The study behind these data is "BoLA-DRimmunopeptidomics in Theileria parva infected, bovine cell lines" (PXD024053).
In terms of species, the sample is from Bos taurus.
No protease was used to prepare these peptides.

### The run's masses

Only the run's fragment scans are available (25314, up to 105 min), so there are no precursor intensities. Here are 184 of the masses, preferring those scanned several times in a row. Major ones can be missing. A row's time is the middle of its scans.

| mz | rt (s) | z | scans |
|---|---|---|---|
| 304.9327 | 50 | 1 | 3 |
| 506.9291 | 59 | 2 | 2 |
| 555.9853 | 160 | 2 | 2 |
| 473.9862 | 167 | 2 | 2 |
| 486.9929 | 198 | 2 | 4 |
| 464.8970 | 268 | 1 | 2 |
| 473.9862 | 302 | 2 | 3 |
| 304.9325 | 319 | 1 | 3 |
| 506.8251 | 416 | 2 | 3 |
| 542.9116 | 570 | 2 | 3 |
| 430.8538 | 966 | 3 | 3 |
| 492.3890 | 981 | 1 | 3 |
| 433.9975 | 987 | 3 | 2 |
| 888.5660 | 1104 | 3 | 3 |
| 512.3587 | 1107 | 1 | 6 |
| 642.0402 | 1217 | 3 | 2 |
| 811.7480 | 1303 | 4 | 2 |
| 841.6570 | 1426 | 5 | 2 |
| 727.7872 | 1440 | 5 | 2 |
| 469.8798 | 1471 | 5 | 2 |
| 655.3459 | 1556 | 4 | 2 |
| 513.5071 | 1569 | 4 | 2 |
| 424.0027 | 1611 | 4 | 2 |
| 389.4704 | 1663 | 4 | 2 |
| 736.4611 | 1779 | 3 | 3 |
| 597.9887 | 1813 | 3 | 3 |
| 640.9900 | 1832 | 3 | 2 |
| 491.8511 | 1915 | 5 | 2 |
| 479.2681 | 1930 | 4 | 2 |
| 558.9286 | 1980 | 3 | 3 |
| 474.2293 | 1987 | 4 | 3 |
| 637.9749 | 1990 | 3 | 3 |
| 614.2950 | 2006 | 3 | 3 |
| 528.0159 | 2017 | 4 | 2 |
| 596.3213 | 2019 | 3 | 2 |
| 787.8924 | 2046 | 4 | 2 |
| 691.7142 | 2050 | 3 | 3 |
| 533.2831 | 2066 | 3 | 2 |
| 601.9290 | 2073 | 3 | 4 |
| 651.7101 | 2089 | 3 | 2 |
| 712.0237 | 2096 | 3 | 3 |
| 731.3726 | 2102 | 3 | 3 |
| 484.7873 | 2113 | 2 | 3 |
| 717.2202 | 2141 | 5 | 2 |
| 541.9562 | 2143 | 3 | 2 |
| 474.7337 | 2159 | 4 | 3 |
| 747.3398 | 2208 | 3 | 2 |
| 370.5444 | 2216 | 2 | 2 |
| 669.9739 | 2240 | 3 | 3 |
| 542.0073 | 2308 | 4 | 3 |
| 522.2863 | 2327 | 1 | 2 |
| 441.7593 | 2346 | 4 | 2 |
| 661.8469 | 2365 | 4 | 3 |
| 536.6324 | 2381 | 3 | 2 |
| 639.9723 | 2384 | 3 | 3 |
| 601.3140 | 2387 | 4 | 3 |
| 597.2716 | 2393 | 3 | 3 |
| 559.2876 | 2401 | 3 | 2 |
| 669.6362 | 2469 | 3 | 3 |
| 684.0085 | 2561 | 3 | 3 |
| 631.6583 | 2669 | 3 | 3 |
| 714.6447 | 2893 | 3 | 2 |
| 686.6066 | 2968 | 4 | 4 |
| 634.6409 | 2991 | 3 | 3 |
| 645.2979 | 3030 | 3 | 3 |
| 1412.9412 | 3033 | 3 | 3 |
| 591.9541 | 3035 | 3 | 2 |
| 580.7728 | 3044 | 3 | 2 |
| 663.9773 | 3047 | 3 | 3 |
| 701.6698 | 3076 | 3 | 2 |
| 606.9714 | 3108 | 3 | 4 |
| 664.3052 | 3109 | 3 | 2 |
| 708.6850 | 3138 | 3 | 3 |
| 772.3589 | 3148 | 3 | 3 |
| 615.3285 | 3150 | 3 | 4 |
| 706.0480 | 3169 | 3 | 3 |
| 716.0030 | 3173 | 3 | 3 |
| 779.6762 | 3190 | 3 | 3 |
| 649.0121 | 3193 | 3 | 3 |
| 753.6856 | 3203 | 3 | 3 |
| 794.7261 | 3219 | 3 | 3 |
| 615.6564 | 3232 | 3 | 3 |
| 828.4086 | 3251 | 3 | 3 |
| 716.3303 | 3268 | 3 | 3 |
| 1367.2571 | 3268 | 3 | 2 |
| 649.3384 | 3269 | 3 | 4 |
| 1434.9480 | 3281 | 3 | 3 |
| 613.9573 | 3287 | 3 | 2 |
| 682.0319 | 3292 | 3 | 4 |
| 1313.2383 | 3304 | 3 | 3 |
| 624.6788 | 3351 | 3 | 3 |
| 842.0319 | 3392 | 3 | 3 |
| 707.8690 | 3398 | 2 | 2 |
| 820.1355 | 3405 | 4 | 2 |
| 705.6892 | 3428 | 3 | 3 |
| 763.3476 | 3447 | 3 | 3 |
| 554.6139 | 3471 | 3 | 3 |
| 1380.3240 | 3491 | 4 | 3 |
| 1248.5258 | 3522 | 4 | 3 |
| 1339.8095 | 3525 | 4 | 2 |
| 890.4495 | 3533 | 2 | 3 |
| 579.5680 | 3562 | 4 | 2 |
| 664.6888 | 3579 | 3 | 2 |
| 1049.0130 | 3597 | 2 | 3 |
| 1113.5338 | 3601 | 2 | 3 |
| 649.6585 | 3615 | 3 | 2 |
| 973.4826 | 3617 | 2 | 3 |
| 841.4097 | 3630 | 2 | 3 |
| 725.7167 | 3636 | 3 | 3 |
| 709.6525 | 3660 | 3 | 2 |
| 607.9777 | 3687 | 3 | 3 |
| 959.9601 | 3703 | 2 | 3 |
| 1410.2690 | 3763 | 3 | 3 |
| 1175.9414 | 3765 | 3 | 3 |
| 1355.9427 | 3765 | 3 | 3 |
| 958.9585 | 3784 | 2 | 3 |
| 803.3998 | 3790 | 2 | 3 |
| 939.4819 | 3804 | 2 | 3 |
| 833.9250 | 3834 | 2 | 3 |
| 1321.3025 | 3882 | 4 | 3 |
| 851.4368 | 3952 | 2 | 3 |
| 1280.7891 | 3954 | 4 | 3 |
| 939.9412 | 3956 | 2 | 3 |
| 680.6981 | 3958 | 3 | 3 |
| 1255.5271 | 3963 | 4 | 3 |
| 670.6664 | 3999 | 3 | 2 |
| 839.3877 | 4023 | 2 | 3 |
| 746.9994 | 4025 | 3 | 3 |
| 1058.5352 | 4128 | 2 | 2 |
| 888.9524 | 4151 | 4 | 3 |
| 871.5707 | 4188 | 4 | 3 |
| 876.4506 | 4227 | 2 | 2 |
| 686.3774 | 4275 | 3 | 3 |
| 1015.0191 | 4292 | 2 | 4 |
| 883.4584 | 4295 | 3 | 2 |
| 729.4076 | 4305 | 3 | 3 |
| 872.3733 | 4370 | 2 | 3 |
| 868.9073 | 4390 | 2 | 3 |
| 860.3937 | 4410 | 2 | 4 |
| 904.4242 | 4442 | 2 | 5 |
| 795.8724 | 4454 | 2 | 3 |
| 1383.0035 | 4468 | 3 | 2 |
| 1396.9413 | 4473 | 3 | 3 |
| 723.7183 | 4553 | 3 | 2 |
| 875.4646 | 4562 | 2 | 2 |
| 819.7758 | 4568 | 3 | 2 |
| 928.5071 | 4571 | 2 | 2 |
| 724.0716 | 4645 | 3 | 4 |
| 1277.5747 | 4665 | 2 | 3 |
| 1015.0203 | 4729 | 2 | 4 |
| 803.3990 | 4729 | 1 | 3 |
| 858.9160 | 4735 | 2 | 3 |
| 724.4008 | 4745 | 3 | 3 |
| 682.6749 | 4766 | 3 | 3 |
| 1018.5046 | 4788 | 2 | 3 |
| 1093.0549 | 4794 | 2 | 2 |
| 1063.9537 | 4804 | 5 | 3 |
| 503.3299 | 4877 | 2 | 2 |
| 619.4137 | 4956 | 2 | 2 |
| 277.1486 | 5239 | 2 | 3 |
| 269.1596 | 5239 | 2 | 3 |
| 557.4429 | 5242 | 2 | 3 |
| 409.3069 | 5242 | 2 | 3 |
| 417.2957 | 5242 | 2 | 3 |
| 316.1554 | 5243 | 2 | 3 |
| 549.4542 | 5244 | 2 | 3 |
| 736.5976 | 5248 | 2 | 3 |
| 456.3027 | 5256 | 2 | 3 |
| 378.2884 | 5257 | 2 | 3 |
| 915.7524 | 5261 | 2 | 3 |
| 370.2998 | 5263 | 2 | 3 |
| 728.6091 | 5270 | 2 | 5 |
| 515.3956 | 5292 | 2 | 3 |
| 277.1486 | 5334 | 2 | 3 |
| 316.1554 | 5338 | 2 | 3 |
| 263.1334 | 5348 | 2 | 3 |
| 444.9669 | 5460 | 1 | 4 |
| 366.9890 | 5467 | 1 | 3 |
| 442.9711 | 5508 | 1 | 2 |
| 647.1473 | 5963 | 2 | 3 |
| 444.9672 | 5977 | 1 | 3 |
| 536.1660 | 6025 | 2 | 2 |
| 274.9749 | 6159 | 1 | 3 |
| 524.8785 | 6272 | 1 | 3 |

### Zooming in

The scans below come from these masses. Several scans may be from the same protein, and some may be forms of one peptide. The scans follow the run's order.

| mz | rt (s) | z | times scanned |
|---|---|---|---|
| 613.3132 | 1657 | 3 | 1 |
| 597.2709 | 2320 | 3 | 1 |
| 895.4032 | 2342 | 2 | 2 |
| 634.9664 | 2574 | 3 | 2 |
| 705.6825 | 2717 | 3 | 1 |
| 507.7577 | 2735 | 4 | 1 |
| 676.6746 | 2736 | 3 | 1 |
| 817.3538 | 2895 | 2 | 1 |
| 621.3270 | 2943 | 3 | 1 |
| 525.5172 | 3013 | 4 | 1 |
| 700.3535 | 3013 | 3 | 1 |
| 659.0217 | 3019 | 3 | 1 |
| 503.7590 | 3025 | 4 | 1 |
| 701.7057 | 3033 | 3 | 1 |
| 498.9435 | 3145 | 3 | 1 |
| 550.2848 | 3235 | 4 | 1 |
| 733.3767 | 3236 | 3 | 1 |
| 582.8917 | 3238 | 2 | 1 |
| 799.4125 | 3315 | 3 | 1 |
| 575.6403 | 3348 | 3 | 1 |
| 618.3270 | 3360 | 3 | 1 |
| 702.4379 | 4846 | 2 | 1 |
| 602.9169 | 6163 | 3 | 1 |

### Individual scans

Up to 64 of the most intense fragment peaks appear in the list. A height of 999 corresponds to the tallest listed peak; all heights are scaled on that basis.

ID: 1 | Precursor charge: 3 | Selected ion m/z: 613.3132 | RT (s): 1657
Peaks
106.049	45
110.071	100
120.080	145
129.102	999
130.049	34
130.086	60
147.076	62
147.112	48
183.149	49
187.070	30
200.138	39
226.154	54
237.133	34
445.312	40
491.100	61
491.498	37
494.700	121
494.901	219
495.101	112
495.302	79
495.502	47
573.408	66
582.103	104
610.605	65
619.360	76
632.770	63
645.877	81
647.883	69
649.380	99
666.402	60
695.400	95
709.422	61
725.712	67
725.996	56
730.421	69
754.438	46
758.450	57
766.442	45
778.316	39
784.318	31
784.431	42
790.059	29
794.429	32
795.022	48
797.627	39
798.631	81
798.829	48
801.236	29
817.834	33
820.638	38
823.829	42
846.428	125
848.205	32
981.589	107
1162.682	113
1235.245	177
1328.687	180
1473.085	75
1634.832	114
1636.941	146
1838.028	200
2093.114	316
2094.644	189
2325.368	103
Ions assigned:
147.076	y2 +GA
129.102	b2²⁺ +KK
695.400	b6
766.442	b7 +A
846.428	b16²⁺
110.071	imm(H)
120.080	imm(F)
Best hit: KKMGHLACFAGGMFVLGA (confidence 0.60) / other (confidence 0.40)
From: alpha-1,2-Mannosidase (MAN1A2, E1BI49), if the peptide is right

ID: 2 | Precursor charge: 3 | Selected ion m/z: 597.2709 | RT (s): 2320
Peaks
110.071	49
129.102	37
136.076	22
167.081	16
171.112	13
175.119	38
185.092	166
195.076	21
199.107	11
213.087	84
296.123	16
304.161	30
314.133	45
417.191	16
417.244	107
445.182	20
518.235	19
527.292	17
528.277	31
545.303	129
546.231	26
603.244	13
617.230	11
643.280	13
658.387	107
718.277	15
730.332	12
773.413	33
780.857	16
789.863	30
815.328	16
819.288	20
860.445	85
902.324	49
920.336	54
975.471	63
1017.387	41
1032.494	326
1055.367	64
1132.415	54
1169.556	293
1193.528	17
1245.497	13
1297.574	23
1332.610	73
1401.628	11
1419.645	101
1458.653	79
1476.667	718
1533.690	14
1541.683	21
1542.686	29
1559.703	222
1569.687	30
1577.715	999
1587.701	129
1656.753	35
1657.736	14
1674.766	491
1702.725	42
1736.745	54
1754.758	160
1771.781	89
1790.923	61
Ions assigned:
175.119	y1 +R
304.161	y2 +E
417.244	y3 +L
545.303	y4 +Q
658.387	y5 +L
773.413	y6 +D
860.445	y7 +S
975.471	y8 +D
1032.494	y9 +G
1169.556	y10 +H
1332.610	y11 +Y
1419.645	y12 +S
1476.667	y13 +G
1577.715	y14 +T
1674.766	y15 +P
213.087	b2 +DP
314.133	b3 +T
815.328	b8
1017.387	b10 +DS
1132.415	b11 +D
1245.497	b12 +L
527.292	y4-H2O
528.277	y4-NH3
1401.628	y12-H2O
1458.653	y13-H2O
1559.703	y14-H2O
1656.753	y15-H2O
1657.736	y15-NH3
195.076	b2-H2O
296.123	b3-H2O
603.244	b6-H2O
185.092	a2
171.112	int PT-CO
199.107	int PT
445.182	int GSYH
643.280	int PTGSYH
110.071	imm(H)
136.076	imm(Y)
Best hit: DPTGSYHGDSDLQLER (confidence 0.99)
From: Tubulin beta-2B chain (TUBB2B, Q6B856)

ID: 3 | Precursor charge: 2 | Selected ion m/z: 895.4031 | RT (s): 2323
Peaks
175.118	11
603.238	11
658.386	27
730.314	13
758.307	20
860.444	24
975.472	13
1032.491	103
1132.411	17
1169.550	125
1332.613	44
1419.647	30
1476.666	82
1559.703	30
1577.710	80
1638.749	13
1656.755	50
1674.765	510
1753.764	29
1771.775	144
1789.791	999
The same neutral mass as scan 2, in a different charge state and at about the same time. Recurring here: that scan's y8, y9, y10, y11, y12, y13, y14 and y15.
Ions assigned:
175.118	y1 +R
658.386	y5
860.444	y7 +SD
975.472	y8 +D
1032.491	y9 +G
1169.550	y10 +H
1332.613	y11 +Y
1419.647	y12 +S
1476.666	y13 +G
1577.710	y14 +T
1674.765	y15 +P
758.307	b7
1132.411	b11
1559.703	y14-H2O
1656.755	y15-H2O
603.238	b6-H2O
730.314	a7
1789.791	precursor
Best hit: DPTGSYHGDSDLQLER (confidence 0.99)
From: Tubulin beta-2B chain (TUBB2B, Q6B856)

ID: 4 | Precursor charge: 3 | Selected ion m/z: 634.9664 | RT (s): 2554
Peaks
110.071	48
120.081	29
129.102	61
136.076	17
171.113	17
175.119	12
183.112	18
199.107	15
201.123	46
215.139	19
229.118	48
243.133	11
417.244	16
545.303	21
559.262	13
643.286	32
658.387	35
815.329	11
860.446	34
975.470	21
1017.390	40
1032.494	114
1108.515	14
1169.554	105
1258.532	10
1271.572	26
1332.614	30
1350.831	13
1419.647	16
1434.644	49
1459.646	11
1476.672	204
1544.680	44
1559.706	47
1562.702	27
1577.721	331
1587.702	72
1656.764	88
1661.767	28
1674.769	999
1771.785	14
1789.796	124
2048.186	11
Compared with scan 3, this peptide measures about 113.09 Da heavier. Recurring here: that scan's y8, y9, y10, y11, y12, y13, y14 and y15.
Ions assigned:
175.119	y1 +R
417.244	y3 +LE
545.303	y4 +Q
658.387	y5 +L
860.446	y7 +SD
975.470	y8 +D
1032.494	y9 +G
1169.554	y10 +H
1332.614	y11 +Y
1419.647	y12 +S
1476.672	y13 +G
1577.721	y14 +T
1674.769	y15 +P
1789.796	y16 +D
229.118	b2 +ID
1459.646	y13-NH3
1559.706	y14-H2O
1656.764	y15-H2O
1771.785	y16-H2O
201.123	a2
171.113	int PT-CO
199.107	int PT
215.139	int LE-CO
243.133	int LE
643.286	int PTGSYH
110.071	imm(H)
136.076	imm(Y)
Best hit: IDPTGSYHGDSDLQLER (confidence 0.99)
From: Tubulin beta-2B chain (TUBB2B, Q6B856)

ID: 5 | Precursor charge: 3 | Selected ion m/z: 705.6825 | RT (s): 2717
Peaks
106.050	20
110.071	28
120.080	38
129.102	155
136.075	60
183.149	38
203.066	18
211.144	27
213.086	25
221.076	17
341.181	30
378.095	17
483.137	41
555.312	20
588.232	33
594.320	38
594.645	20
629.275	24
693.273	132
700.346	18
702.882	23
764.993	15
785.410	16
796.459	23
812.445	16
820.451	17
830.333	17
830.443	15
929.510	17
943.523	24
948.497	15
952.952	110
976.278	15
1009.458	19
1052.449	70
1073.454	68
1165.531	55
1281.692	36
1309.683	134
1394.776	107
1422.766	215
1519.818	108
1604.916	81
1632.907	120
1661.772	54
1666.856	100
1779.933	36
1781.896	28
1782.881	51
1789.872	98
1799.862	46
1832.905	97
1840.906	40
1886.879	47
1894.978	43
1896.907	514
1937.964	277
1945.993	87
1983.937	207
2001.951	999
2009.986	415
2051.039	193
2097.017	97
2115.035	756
Ions assigned:
106.050	y1 +S
221.076	y2 +D
483.137	y4 +M[Oxidation]D
693.273	y6 +PL
830.333	y7 +H
1073.454	y9 +KD
1661.772	y14
1789.872	y15 +K
952.952	y16²⁺ +D
2001.951	y17 +P
211.144	b2 +LP
555.312	b5 +DKT
796.459	b7 +LQ
943.523	b8 +F
1422.766	b12
1519.818	b13 +P
1632.907	b14 +L
1779.933	b15 +M[Oxidation]
1894.978	b16 +D
2009.986	b17 +D
203.066	y2-H2O
629.275	y6-CH4SO
1009.458	y9-CH4SO
1840.906	y16-CH4SO
1886.879	y16-H2O
1937.964	y17-CH4SO
1983.937	y17-H2O
702.882	b12-H2O²⁺
1945.993	b17-CH4SO
183.149	a2
1394.776	a12
1604.916	a14
2115.035	precursor
213.086	int PD
341.181	int PDK
378.095	int M[Oxidation]DD
588.232	int PLM[Oxidation]DD
110.071	imm(H)
120.080	imm(F)
Best hit: LPDKTLQFVKDHPLM[Oxidation]DDS (confidence 0.90)
From: Semaphorin-4D (SEMA4D, A0A3Q1LQU8)

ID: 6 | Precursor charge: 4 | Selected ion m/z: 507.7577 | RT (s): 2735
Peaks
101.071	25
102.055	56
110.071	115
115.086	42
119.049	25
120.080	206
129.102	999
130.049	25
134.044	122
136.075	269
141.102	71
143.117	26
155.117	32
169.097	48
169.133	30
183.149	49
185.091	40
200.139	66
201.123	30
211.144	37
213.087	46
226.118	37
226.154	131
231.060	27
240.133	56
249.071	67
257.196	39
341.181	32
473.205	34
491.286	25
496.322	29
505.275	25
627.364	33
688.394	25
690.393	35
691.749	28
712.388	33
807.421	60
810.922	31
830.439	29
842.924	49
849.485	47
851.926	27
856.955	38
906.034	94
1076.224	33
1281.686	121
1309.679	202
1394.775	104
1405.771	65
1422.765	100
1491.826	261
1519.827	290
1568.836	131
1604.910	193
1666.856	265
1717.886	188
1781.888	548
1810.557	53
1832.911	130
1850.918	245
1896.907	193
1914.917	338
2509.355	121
Compared with scan 5, this peptide measures about 87.02 Da lighter. Shared peaks include scan 5's b2, b12 and b13. Moved by the same mass: scan 5's y17 to 1914.917 (y16 here).
Ions assigned:
134.044	y1 +D
249.071	y2 +D
851.926	y14²⁺
1914.917	y16 +PD
211.144	b2 +LP
1422.765	b12
1519.827	b13 +P
231.060	y2-H2O
842.924	y14-H2O²⁺
1850.918	y16-CH4SO
1896.907	y16-H2O
183.149	a2
1394.775	a12
1491.826	a13
341.181	int PDK
473.205	int PLM[Oxidation]D
101.071	imm(Q)
110.071	imm(H)
120.080	imm(F)
Best hit: LPDKTLQFVKDHPLM[Oxidation]DD (confidence 0.90)
From: Semaphorin-4D (SEMA4D, A0A3Q1LQU8)

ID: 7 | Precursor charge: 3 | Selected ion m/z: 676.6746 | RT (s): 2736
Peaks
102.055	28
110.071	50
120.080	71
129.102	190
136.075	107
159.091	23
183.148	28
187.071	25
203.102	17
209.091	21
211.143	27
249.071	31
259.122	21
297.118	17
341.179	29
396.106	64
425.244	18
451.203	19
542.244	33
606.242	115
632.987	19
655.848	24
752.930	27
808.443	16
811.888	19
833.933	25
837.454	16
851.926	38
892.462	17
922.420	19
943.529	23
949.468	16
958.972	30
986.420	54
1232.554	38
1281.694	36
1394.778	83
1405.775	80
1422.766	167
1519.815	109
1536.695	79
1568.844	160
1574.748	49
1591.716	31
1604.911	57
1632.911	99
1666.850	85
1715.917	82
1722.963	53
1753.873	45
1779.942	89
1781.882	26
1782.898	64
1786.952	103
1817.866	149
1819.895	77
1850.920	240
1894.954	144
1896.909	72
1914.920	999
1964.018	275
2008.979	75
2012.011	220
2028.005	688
Same neutral mass as scan 6, in a different charge state and at about the same time. Recurring here: that scan's b2, b12, b13, y2, y14²⁺ and y16.
Ions assigned:
249.071	y2 +DD
396.106	y3 +M[Oxidation]
606.242	y5 +PL
986.420	y8 +KDH
1232.554	y10 +FV
1574.748	y13 +TLQ
851.926	y14²⁺ +K
1817.866	y15 +D
1914.920	y16 +P
211.143	b2 +LP
943.529	b8
1422.766	b12
1519.815	b13 +P
1632.911	b14 +L
1779.942	b15 +M[Oxidation]
1894.954	b16 +D
542.244	y5-CH4SO
922.420	y8-CH4SO
1753.873	y15-CH4SO
1850.920	y16-CH4SO
1896.909	y16-H2O
808.443	b14-NH3²⁺
183.148	a2
1394.778	a12
1604.911	a14
2028.005	precursor
341.179	int PDK
110.071	imm(H)
120.080	imm(F)
Best hit: LPDKTLQFVKDHPLM[Oxidation]DD (confidence 0.99)
From: Semaphorin-4D (SEMA4D, A0A3Q1LQU8)

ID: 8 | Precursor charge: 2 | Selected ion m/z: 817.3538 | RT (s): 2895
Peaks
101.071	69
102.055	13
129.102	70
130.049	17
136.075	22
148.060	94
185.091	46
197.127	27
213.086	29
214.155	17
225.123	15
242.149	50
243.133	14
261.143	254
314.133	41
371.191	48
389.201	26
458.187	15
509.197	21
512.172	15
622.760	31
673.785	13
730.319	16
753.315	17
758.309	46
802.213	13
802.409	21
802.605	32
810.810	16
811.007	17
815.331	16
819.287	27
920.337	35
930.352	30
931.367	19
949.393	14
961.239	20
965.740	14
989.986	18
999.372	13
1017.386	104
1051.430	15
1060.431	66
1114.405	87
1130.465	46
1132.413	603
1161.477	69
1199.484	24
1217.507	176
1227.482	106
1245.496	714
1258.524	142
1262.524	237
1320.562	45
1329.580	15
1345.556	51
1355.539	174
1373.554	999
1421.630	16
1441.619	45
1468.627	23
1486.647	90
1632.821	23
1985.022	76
Against scan 2, the neutral mass is about 156.10 Da lighter. Recurring here: scan 2's b2, b3, b8, b10, b11 and b12. Moved by the same mass: that scan's y2 to 148.060 (y1 here), y3 to 261.143 (y2 here), y4 to 389.201 (y3 here), y13 to 1320.562 (y12 here).
Ions assigned:
148.060	y1 +E
261.143	y2 +L
389.201	y3 +Q
1320.562	y12
213.086	b2 +DP
314.133	b3 +T
458.187	b5 +GS
758.309	b7 +YH
815.331	b8 +G
930.352	b9 +D
1017.386	b10 +S
509.197	b10²⁺
1132.413	b11 +D
1245.496	b12 +L
1373.554	b13 +Q
1486.647	b14 +L
130.049	y1-H2O
243.133	y2-H2O
371.191	y3-H2O
999.372	b10-H2O
1114.405	b11-H2O
1227.482	b12-H2O
1355.539	b13-H2O
1468.627	b14-H2O
185.091	a2
1217.507	a12
1345.556	a13
214.155	int LQ-CO
242.149	int LQ
101.071	imm(Q)
102.055	imm(E)
136.075	imm(Y)
Best hit: DPTGSYHGDSDLQLE (confidence 0.99)
From: Tubulin beta-2B chain (TUBB2B, Q6B856)

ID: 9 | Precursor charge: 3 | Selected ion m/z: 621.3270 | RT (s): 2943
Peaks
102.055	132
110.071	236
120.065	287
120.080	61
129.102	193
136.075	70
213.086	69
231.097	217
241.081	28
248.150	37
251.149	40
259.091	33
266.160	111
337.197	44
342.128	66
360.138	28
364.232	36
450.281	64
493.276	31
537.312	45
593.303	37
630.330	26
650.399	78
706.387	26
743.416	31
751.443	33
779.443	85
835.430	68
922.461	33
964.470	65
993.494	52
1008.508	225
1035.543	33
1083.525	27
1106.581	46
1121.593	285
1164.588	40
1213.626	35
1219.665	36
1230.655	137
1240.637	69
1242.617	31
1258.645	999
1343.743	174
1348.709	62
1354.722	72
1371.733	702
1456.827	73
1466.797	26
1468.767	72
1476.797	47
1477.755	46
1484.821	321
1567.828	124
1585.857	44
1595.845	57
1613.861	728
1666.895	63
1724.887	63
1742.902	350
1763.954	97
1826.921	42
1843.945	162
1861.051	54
Ions assigned:
120.065	y1 +T
1083.525	y9
1724.887	y15
266.160	b2 +HK
337.197	b3 +A
450.281	b4 +I
537.312	b5 +S
650.399	b6 +L
779.443	b7 +E
1008.508	b9 +ND
1121.593	b10 +I
1258.645	b11 +H
1371.733	b12 +I
1484.821	b13 +I
1613.861	b14 +E
1742.902	b15 +E
102.055	y1-H2O
231.097	y2-H2O
360.138	y3-H2O
248.150	b2-H2O
1240.637	b11-H2O
1466.797	b13-H2O
1595.845	b14-H2O
751.443	a7
1230.655	a11
1343.743	a12
1456.827	a13
1585.857	a14
241.081	int EE-H2O
251.149	int IH
259.091	int EE
364.232	int IHI
493.276	int HIIE
110.071	imm(H)
Best hit: HKAISLENDIHIIEET (confidence 0.99)
From: Semaphorin-4D (SEMA4D, A0A3Q1LQU8)

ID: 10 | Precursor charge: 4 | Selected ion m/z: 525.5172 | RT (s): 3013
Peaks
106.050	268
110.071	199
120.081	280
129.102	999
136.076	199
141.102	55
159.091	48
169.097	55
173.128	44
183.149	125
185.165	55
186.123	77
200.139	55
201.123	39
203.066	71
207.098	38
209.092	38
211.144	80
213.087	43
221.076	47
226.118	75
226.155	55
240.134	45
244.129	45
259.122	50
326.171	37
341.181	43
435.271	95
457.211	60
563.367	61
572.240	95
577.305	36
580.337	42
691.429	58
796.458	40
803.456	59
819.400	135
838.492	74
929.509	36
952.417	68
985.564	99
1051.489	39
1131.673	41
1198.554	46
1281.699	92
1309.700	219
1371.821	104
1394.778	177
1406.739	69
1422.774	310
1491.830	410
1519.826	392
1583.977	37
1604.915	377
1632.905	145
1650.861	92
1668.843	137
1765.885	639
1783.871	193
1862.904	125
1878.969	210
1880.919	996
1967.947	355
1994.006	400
Compared with scan 5, the neutral mass is about 15.99 Da lighter. The peaks in common include that scan's b2, b7, b12, b13, b14, y1 and y2. Moved by the same mass: that scan's b16 to 1878.969, b17 to 1994.006.
Ions assigned:
106.050	y1 +S
221.076	y2 +D
211.144	b2 +LP
326.171	b3 +D
796.458	b7
1422.774	b12
1519.826	b13 +P
1632.905	b14 +L
1878.969	b16 +MD
1994.006	b17 +D
203.066	y2-H2O
1967.947	y17-H2O
183.149	a2
1394.778	a12
1491.830	a13
1604.915	a14
341.181	int PDK
457.211	int PLMD
572.240	int PLMDD
110.071	imm(H)
120.081	imm(F)
Best hit: LPDKTLQFVKDHPLMDDS (confidence 0.90)
From: Semaphorin-4D (SEMA4D, A0A3Q1LQU8)

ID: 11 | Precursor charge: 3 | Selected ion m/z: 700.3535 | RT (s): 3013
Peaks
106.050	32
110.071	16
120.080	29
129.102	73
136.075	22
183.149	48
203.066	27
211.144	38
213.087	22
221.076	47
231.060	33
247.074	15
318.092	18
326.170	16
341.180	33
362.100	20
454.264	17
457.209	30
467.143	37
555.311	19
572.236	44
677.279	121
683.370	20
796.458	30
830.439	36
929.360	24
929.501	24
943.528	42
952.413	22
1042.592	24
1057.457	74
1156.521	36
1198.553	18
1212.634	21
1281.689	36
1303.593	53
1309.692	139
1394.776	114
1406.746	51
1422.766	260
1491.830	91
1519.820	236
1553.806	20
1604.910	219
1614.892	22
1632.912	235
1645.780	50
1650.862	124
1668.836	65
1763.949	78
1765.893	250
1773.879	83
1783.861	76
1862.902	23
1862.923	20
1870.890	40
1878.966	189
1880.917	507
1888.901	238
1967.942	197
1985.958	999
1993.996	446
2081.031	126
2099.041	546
The same neutral mass as scan 10, at another charge and at about the same time. Shared peaks include that scan's b7, b12, b13, b14, b16, b17, y1 and y2.
Ions assigned:
106.050	y1 +S
221.076	y2 +D
467.143	y4 +MD
677.279	y6 +PL
929.360	y8 +DH
1057.457	y9 +K
1156.521	y10 +V
1303.593	y11 +F
1645.780	y14 +TLQ
1773.879	y15 +K
1888.901	y16 +D
1985.958	y17 +P
211.144	b2 +LP
326.170	b3 +D
454.264	b4 +K
555.311	b5 +T
796.458	b7 +LQ
943.528	b8 +F
1042.592	b9 +V
1422.766	b12 +KDH
1519.820	b13 +P
1632.912	b14 +L
1763.949	b15 +M
1878.966	b16 +D
1993.996	b17 +D
203.066	y2-H2O
318.092	y3-H2O
1870.890	y16-H2O
1967.942	y17-H2O
1614.892	b14-H2O
183.149	a2
1394.776	a12
1491.830	a13
1604.910	a14
2099.041	precursor
213.087	int PD
231.060	int DD
247.074	int MD
341.180	int PDK
362.100	int MDD
457.209	int PLMD
572.236	int PLMDD
683.370	int PDKTLQ
110.071	imm(H)
120.080	imm(F)
Best hit: LPDKTLQFVKDHPLMDDS (confidence 0.98)
From: Semaphorin-4D (SEMA4D, A0A3Q1LQU8)

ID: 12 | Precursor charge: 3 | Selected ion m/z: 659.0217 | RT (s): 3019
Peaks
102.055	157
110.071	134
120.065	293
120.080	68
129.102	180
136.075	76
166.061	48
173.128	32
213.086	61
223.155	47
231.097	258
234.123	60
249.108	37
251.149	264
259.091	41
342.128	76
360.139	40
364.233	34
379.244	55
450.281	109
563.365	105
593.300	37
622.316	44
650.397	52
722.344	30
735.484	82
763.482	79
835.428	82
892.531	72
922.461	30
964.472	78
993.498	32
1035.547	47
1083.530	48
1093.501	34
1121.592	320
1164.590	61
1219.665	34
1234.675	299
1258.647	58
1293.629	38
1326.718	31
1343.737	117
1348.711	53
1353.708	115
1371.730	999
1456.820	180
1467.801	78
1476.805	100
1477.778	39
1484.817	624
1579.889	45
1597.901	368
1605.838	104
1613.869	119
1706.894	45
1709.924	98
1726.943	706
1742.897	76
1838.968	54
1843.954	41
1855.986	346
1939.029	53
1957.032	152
Against scan 9, this peptide measures about 113.08 Da heavier. The peaks in common include scan 9's y1 and y9. Moved by the same mass: that scan's b2 to 379.244 (b3 here), b3 to 450.281 (b4 here), b4 to 563.365 (b5 here), b5 to 650.397 (b6 here), b6 to 763.482 (b7 here).
Ions assigned:
120.065	y1 +T
249.108	y2 +E
1083.530	y9
251.149	b2 +LH
379.244	b3 +K
450.281	b4 +A
563.365	b5 +I
650.397	b6 +S
763.482	b7 +L
892.531	b8 +E
1121.592	b10 +ND
1234.675	b11 +I
1371.730	b12 +H
1484.817	b13 +I
1597.901	b14 +I
1726.943	b15 +E
1855.986	b16 +E
102.055	y1-H2O
231.097	y2-H2O
360.139	y3-H2O
1706.894	y15-H2O
1843.954	y16-H2O
1467.801	b13-NH3
1579.889	b14-H2O
1709.924	b15-NH3
1838.968	b16-NH3
223.155	a2
735.484	a7
1343.737	a12
1456.820	a13
259.091	int EE
364.233	int IHI
110.071	imm(H)
Best hit: LHKAISLENDIHIIEET (confidence 0.99)
From: Semaphorin-4D (SEMA4D, A0A3Q1LQU8)

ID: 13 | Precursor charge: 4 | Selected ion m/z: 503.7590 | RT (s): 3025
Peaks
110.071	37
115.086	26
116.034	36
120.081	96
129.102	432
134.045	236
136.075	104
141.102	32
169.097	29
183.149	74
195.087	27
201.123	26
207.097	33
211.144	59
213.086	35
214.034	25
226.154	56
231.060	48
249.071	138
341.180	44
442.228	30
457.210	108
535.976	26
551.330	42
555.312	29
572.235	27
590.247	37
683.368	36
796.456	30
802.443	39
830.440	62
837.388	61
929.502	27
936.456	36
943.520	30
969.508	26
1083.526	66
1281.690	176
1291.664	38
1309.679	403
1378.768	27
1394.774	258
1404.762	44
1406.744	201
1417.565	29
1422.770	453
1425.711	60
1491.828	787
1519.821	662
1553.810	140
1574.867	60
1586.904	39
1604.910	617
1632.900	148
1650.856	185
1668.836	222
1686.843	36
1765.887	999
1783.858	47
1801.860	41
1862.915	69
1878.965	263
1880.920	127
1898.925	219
Relative to scan 6, the neutral mass is about 15.99 Da lighter. Recurring here: that scan's b2, b12, b13, y1 and y2. Shifted by that mass: that scan's y16 to 1898.925.
Ions assigned:
134.045	y1 +D
249.071	y2 +D
590.247	y5 +PLM
1686.843	y14
1801.860	y15 +D
1898.925	y16 +P
211.144	b2 +LP
555.312	b5 +DKT
796.456	b7 +LQ
943.520	b8 +F
1422.770	b12
1519.821	b13 +P
1632.900	b14 +L
1878.965	b16 +MD
116.034	y1-H2O
231.060	y2-H2O
572.235	y5-H2O
1668.836	y14-H2O
1783.858	y15-H2O
1880.920	y16-H2O
1404.762	b12-H2O
183.149	a2
1394.774	a12
1491.828	a13
1604.910	a14
341.180	int PDK
442.228	int PDKT
457.210	int PLMD
683.368	int PDKTLQ
110.071	imm(H)
120.081	imm(F)
Best hit: LPDKTLQFVKDHPLMDD (confidence 0.99)
From: Semaphorin-4D (SEMA4D, A0A3Q1LQU8)

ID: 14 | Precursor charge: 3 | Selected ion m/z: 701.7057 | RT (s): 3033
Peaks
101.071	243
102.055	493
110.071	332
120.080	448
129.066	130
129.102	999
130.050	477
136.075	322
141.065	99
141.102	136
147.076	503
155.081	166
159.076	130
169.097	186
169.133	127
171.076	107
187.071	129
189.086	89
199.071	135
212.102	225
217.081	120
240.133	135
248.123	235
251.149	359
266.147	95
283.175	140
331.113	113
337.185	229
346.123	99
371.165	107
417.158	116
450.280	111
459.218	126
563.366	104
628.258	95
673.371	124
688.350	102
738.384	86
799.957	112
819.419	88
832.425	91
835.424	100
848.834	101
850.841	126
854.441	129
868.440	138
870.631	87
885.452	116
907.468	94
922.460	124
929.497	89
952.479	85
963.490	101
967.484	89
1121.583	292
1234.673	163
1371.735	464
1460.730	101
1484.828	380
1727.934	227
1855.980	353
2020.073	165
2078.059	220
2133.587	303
Against scan 12, this peptide measures about 128.05 Da heavier. Shared peaks include scan 12's b2, b4, b5, b10, b11, b12, b13 and b16. Moved by the same mass: that scan's y1 to 248.123 (y2 here).
Ions assigned:
147.076	y1 +Q
248.123	y2 +T
251.149	b2 +LH
450.280	b4 +KA
563.366	b5 +I
1121.583	b10
1234.673	b11 +I
1371.735	b12 +H
1484.828	b13 +I
1855.980	b16 +IEE
129.066	y1-H2O
130.050	y1-NH3
101.071	imm(Q)
102.055	imm(E)
110.071	imm(H)
Best hit: LHKAISLENDIHIIEETQ (confidence 0.99)
From: Semaphorin-4D (SEMA4D, A0A3Q1LQU8)

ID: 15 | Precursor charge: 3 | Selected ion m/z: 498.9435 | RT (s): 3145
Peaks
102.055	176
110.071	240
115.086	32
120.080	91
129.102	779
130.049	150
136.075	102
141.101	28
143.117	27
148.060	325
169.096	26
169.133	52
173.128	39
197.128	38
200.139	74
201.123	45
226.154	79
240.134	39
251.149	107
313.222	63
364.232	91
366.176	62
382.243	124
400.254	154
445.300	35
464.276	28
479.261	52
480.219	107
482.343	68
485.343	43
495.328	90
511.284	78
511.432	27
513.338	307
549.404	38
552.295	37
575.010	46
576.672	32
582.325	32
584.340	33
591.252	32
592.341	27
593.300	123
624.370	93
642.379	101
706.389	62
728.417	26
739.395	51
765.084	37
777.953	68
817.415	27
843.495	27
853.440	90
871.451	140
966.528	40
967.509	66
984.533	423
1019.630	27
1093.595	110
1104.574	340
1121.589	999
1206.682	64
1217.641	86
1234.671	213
Ions assigned:
148.060	y1 +E
511.284	y4 +HII
624.370	y5 +I
739.395	y6 +D
853.440	y7 +N
200.139	b2 +KA
313.222	b3 +I
400.254	b4 +S
513.338	b5 +L
642.379	b6 +E
871.451	b8 +ND
984.533	b9 +I
1121.589	b10 +H
1234.671	b11 +I
130.049	y1-H2O
382.243	b4-H2O
495.328	b5-H2O
966.528	b9-H2O
967.509	b9-NH3
1104.574	b10-NH3
552.295	b10-H2O²⁺
1217.641	b11-NH3
485.343	a5
1093.595	a10
1206.682	a11
173.128	int IS-CO
201.123	int IS
251.149	int IH
364.232	int IHI
366.176	int DIH
479.261	int DIHI
480.219	int NDIH
102.055	imm(E)
110.071	imm(H)
Best hit: KAISLENDIHIIE (confidence 0.99)
From: Semaphorin-4D (SEMA4D, A0A3Q1LQU8)

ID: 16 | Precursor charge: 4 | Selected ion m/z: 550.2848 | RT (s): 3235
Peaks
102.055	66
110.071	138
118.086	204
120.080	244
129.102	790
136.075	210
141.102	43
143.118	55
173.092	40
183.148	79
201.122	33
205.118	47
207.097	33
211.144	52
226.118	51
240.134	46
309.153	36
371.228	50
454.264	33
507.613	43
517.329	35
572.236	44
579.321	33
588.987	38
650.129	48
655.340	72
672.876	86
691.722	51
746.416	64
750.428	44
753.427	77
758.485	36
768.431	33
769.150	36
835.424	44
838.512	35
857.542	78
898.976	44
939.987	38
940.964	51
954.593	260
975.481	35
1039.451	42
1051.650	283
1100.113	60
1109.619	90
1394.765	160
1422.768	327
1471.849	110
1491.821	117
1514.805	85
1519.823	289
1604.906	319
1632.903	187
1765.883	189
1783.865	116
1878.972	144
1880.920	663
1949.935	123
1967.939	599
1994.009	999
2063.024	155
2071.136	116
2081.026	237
Compared with scan 10, this peptide measures about 99.07 Da heavier. Shared peaks include scan 10's b2, b12, b13, b14, b16 and b17. Moved by the same mass: scan 10's y1 to 205.118 (y2 here).
Ions assigned:
118.086	y1 +V
205.118	y2 +S
211.144	b2 +LP
454.264	b4 +DK
1422.768	b12
1519.823	b13 +P
1632.903	b14 +L
1878.972	b16 +MD
939.987	b16²⁺
1994.009	b17 +D
2081.026	b18 +S
2063.024	b18-H2O
183.148	a2
1394.765	a12
1491.821	a13
1604.906	a14
572.236	int PLMDD
110.071	imm(H)
120.080	imm(F)
Best hit: LPDKTLQFVKDHPLMDDSV (confidence 0.90)
From: Semaphorin-4D (SEMA4D, A0A3Q1LQU8)

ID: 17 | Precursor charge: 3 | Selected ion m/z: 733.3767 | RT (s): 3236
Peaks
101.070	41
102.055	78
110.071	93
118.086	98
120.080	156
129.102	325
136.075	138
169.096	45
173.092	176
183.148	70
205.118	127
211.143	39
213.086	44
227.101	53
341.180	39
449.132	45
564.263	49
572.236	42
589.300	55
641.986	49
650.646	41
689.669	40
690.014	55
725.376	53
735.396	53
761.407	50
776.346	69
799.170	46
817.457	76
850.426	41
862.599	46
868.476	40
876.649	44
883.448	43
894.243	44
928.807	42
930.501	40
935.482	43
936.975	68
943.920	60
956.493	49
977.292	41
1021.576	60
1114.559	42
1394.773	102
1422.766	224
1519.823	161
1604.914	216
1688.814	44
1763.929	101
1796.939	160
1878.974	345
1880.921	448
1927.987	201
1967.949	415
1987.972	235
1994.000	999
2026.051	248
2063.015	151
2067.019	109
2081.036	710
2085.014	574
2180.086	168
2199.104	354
The same neutral mass as scan 16, in a different charge state and at about the same time. Recurring here: that scan's b2, b12, b13, b16, b17, b18, y1 and y2.
Ions assigned:
118.086	y1 +V
205.118	y2 +S
776.346	y7
936.975	y16²⁺
1987.972	y17 +D
2085.014	y18 +P
211.143	b2 +LP
1422.766	b12
1519.823	b13 +P
1763.929	b15 +LM
1878.974	b16 +D
1994.000	b17 +D
2081.036	b18 +S
2067.019	y18-H2O
2063.015	b18-H2O
183.148	a2
1394.773	a12
213.086	int PD
341.180	int PDK
449.132	int MDDS
572.236	int PLMDD
101.070	imm(Q)
110.071	imm(H)
120.080	imm(F)
Best hit: LPDKTLQFVKDHPLMDDSV (confidence 0.99)
From: Semaphorin-4D (SEMA4D, A0A3Q1LQU8)

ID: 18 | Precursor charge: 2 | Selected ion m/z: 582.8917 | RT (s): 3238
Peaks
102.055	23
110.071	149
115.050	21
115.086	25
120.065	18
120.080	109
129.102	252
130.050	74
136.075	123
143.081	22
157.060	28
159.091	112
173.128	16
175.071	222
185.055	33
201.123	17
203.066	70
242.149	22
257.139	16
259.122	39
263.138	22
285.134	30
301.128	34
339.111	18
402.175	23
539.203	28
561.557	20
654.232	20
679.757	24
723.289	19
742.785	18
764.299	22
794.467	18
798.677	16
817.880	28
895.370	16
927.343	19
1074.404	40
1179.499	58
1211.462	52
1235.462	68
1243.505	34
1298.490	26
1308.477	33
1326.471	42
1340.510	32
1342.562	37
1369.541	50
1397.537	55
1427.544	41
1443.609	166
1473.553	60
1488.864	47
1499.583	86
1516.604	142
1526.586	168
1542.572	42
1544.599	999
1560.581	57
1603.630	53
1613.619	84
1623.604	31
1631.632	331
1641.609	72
Ions assigned: nothing assigned
Best hit: unknown

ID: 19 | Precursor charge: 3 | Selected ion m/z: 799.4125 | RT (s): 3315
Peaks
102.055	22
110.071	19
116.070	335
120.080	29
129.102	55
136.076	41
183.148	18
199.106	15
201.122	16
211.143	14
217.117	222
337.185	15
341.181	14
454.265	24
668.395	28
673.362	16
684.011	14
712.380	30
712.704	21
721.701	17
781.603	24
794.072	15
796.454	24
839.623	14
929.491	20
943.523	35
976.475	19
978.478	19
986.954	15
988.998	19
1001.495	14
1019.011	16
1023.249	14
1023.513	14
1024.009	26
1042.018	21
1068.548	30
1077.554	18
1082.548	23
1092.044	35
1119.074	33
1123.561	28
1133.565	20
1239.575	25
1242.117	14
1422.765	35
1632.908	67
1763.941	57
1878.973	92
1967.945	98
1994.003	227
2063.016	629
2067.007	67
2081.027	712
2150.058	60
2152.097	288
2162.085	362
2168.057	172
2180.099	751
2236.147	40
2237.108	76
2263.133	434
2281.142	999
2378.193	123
Compared with scan 16, this peptide measures about 198.11 Da heavier. The peaks in common include that scan's b2, b4, b12, b14, b16, b17 and b18.
Ions assigned:
116.070	y1 +P
217.117	y2 +T
211.143	b2 +LP
454.265	b4 +DK
668.395	b6 +TL
796.454	b7 +Q
943.523	b8 +F
1422.765	b12
1632.908	b14 +PL
1763.941	b15 +M
1878.973	b16 +D
1994.003	b17 +D
2081.027	b18 +S
2180.099	b19 +V
2281.142	b20 +T
199.106	y2-H2O
2168.057	y19-H2O
988.998	b17-NH3²⁺
2063.016	b18-H2O
2162.085	b19-H2O
2263.133	b20-H2O
183.148	a2
2152.097	a19
201.122	int VT
341.181	int PDK
110.071	imm(H)
120.080	imm(F)
Best hit: LPDKTLQFVKDHPLMDDSVTP (confidence 0.99)
From: Semaphorin-4D (SEMA4D, A0A3Q1LQU8)

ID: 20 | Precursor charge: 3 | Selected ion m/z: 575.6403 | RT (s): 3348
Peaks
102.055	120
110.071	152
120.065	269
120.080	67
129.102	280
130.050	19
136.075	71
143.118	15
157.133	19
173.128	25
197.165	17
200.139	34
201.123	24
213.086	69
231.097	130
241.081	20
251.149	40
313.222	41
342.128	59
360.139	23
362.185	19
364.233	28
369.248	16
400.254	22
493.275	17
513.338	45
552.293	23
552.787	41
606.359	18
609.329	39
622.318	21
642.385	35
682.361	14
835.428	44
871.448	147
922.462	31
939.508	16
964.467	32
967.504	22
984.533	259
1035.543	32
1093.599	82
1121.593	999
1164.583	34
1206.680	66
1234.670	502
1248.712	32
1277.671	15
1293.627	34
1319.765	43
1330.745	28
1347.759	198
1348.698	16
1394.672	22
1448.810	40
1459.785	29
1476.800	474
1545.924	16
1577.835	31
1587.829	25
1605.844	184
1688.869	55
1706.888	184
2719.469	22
Against scan 9, the neutral mass is about 137.06 Da lighter. Shared peaks include that scan's y1. Moved by the same mass: that scan's b3 to 200.139 (b2 here), b4 to 313.222 (b3 here), b5 to 400.254 (b4 here), b6 to 513.338 (b5 here), b7 to 642.385 (b6 here).
Ions assigned:
120.065	y1 +T
200.139	b2 +KA
313.222	b3 +I
400.254	b4 +S
513.338	b5 +L
642.385	b6 +E
871.448	b8 +ND
984.533	b9 +I
1121.593	b10 +H
1234.670	b11 +I
1347.759	b12 +I
1476.800	b13 +E
1605.844	b14 +E
102.055	y1-H2O
231.097	y2-H2O
360.139	y3-H2O
362.185	y6-H2O²⁺
1394.672	y12-H2O
967.504	b9-NH3
552.293	b10-H2O²⁺
552.787	b10-NH3²⁺
609.329	b11-NH3²⁺
1459.785	b13-NH3
1587.829	b14-H2O
1093.599	a10
1206.680	a11
1319.765	a12
1448.810	a13
173.128	int IS-CO
201.123	int IS
251.149	int IH
364.233	int IHI
493.275	int HIIE
110.071	imm(H)
Best hit: KAISLENDIHIIEET (confidence 0.99)
From: Semaphorin-4D (SEMA4D, A0A3Q1LQU8)

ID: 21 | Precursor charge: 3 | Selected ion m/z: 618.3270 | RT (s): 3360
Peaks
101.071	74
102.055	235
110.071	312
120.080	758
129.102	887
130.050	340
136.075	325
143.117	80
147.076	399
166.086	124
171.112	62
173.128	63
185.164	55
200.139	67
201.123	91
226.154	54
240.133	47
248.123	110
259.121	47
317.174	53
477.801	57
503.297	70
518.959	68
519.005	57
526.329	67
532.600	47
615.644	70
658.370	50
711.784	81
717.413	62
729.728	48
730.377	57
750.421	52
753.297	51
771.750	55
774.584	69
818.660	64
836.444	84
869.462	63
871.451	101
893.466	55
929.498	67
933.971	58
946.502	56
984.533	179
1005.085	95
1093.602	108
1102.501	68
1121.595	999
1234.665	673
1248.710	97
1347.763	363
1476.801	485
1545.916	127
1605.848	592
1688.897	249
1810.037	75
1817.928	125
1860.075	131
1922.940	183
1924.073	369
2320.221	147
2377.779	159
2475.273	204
Compared with scan 20, this peptide measures about 128.06 Da heavier. Shared peaks include scan 20's b2, b8, b9, b10, b11, b12, b13 and b14. Shifted by that mass: that scan's y1 to 248.123 (y2 here).
Ions assigned:
147.076	y1 +Q
248.123	y2 +T
200.139	b2 +KA
871.451	b8
984.533	b9 +I
1121.595	b10 +H
1234.665	b11 +I
1347.763	b12 +I
1476.801	b13 +E
1605.848	b14 +E
130.050	y1-NH3
1093.602	a10
173.128	int IS-CO
201.123	int IS
101.071	imm(Q)
102.055	imm(E)
110.071	imm(H)
Best hit: KAISLENDIHIIEETQ (confidence 0.99)
From: Semaphorin-4D (SEMA4D, A0A3Q1LQU8)

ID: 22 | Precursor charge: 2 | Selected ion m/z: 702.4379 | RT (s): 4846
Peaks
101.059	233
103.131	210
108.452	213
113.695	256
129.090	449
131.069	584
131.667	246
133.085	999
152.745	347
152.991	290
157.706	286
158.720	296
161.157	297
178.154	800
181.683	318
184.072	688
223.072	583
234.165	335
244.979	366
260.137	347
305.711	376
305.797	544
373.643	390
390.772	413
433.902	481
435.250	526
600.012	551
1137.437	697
Ions assigned: nothing assigned
Best hit: no peptide assigned

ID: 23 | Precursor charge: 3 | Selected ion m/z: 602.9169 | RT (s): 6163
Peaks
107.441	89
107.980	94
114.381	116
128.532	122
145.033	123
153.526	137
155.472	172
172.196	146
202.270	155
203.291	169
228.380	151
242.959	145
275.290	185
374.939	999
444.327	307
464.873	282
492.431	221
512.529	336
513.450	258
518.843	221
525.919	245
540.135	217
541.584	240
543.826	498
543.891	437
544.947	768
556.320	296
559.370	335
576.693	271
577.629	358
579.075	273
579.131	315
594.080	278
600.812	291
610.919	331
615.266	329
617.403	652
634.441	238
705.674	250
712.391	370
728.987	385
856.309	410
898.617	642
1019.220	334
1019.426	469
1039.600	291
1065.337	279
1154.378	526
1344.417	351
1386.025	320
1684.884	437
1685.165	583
Ions assigned:
615.266	y9²⁺
856.309	b6
Best hit: WNNYM[Oxidation]MDWKNQFN (confidence 0.15) / WNNYMM[Oxidation]DWKNQFN (confidence 0.10) / FGADIQDDYEDENLY (confidence 0.05) / other (confidence 0.70)
From: Cholinesterase (BCHE, P32749), if the peptide is right

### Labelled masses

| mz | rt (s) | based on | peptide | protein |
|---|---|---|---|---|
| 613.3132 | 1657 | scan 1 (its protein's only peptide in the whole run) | KKMGHLACFAGGMFVLGA (uncertain) | MAN1A2, if the peptide is right (rests on one peptide) |
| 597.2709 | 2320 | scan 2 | DPTGSYHGDSDLQLER | TUBB2B |
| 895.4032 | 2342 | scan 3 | DPTGSYHGDSDLQLER | TUBB2B |
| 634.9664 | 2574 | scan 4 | IDPTGSYHGDSDLQLER | TUBB2B |
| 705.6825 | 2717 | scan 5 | LPDKTLQFVKDHPLM[Oxidation]DDS | SEMA4D |
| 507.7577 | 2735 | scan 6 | LPDKTLQFVKDHPLM[Oxidation]DD | SEMA4D |
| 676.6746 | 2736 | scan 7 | LPDKTLQFVKDHPLM[Oxidation]DD | SEMA4D |
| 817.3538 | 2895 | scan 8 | DPTGSYHGDSDLQLE | TUBB2B |
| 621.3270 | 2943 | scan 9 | HKAISLENDIHIIEET | SEMA4D |
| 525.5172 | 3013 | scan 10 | LPDKTLQFVKDHPLMDDS | SEMA4D |
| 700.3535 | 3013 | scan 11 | LPDKTLQFVKDHPLMDDS | SEMA4D |
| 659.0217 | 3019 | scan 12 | LHKAISLENDIHIIEET | SEMA4D |
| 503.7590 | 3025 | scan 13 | LPDKTLQFVKDHPLMDD | SEMA4D |
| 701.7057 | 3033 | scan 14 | LHKAISLENDIHIIEETQ | SEMA4D |
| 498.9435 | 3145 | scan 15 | KAISLENDIHIIE | SEMA4D |
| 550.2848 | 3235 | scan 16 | LPDKTLQFVKDHPLMDDSV | SEMA4D |
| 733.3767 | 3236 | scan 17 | LPDKTLQFVKDHPLMDDSV | SEMA4D |
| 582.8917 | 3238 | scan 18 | unlabelled | - |
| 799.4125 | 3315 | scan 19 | LPDKTLQFVKDHPLMDDSVTP | SEMA4D |
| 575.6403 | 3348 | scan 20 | KAISLENDIHIIEET | SEMA4D |
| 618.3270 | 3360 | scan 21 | KAISLENDIHIIEETQ | SEMA4D |
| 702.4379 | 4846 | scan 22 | unlabelled | - |
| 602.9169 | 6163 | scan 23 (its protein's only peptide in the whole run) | WNNYM[Oxidation]MDWKNQFN (only a guess) | BCHE, if the peptide is right (rests on one peptide) |

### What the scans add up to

- Scans 2, 3, 4 and 8: 3 peptides of Tubulin beta-2B chain (TUBB2B, Q6B856). These scans cover residues 30-46 of its 445 residues.
- Scans 5, 6, 7, 9, 10, 11, 12, 13, 14, 15, 16, 17, 19, 20 and 21: 10 peptides of Semaphorin-4D (SEMA4D, A0A3Q1LQU8). These scans cover residues 386-406 and 448-465 of its 863 residues.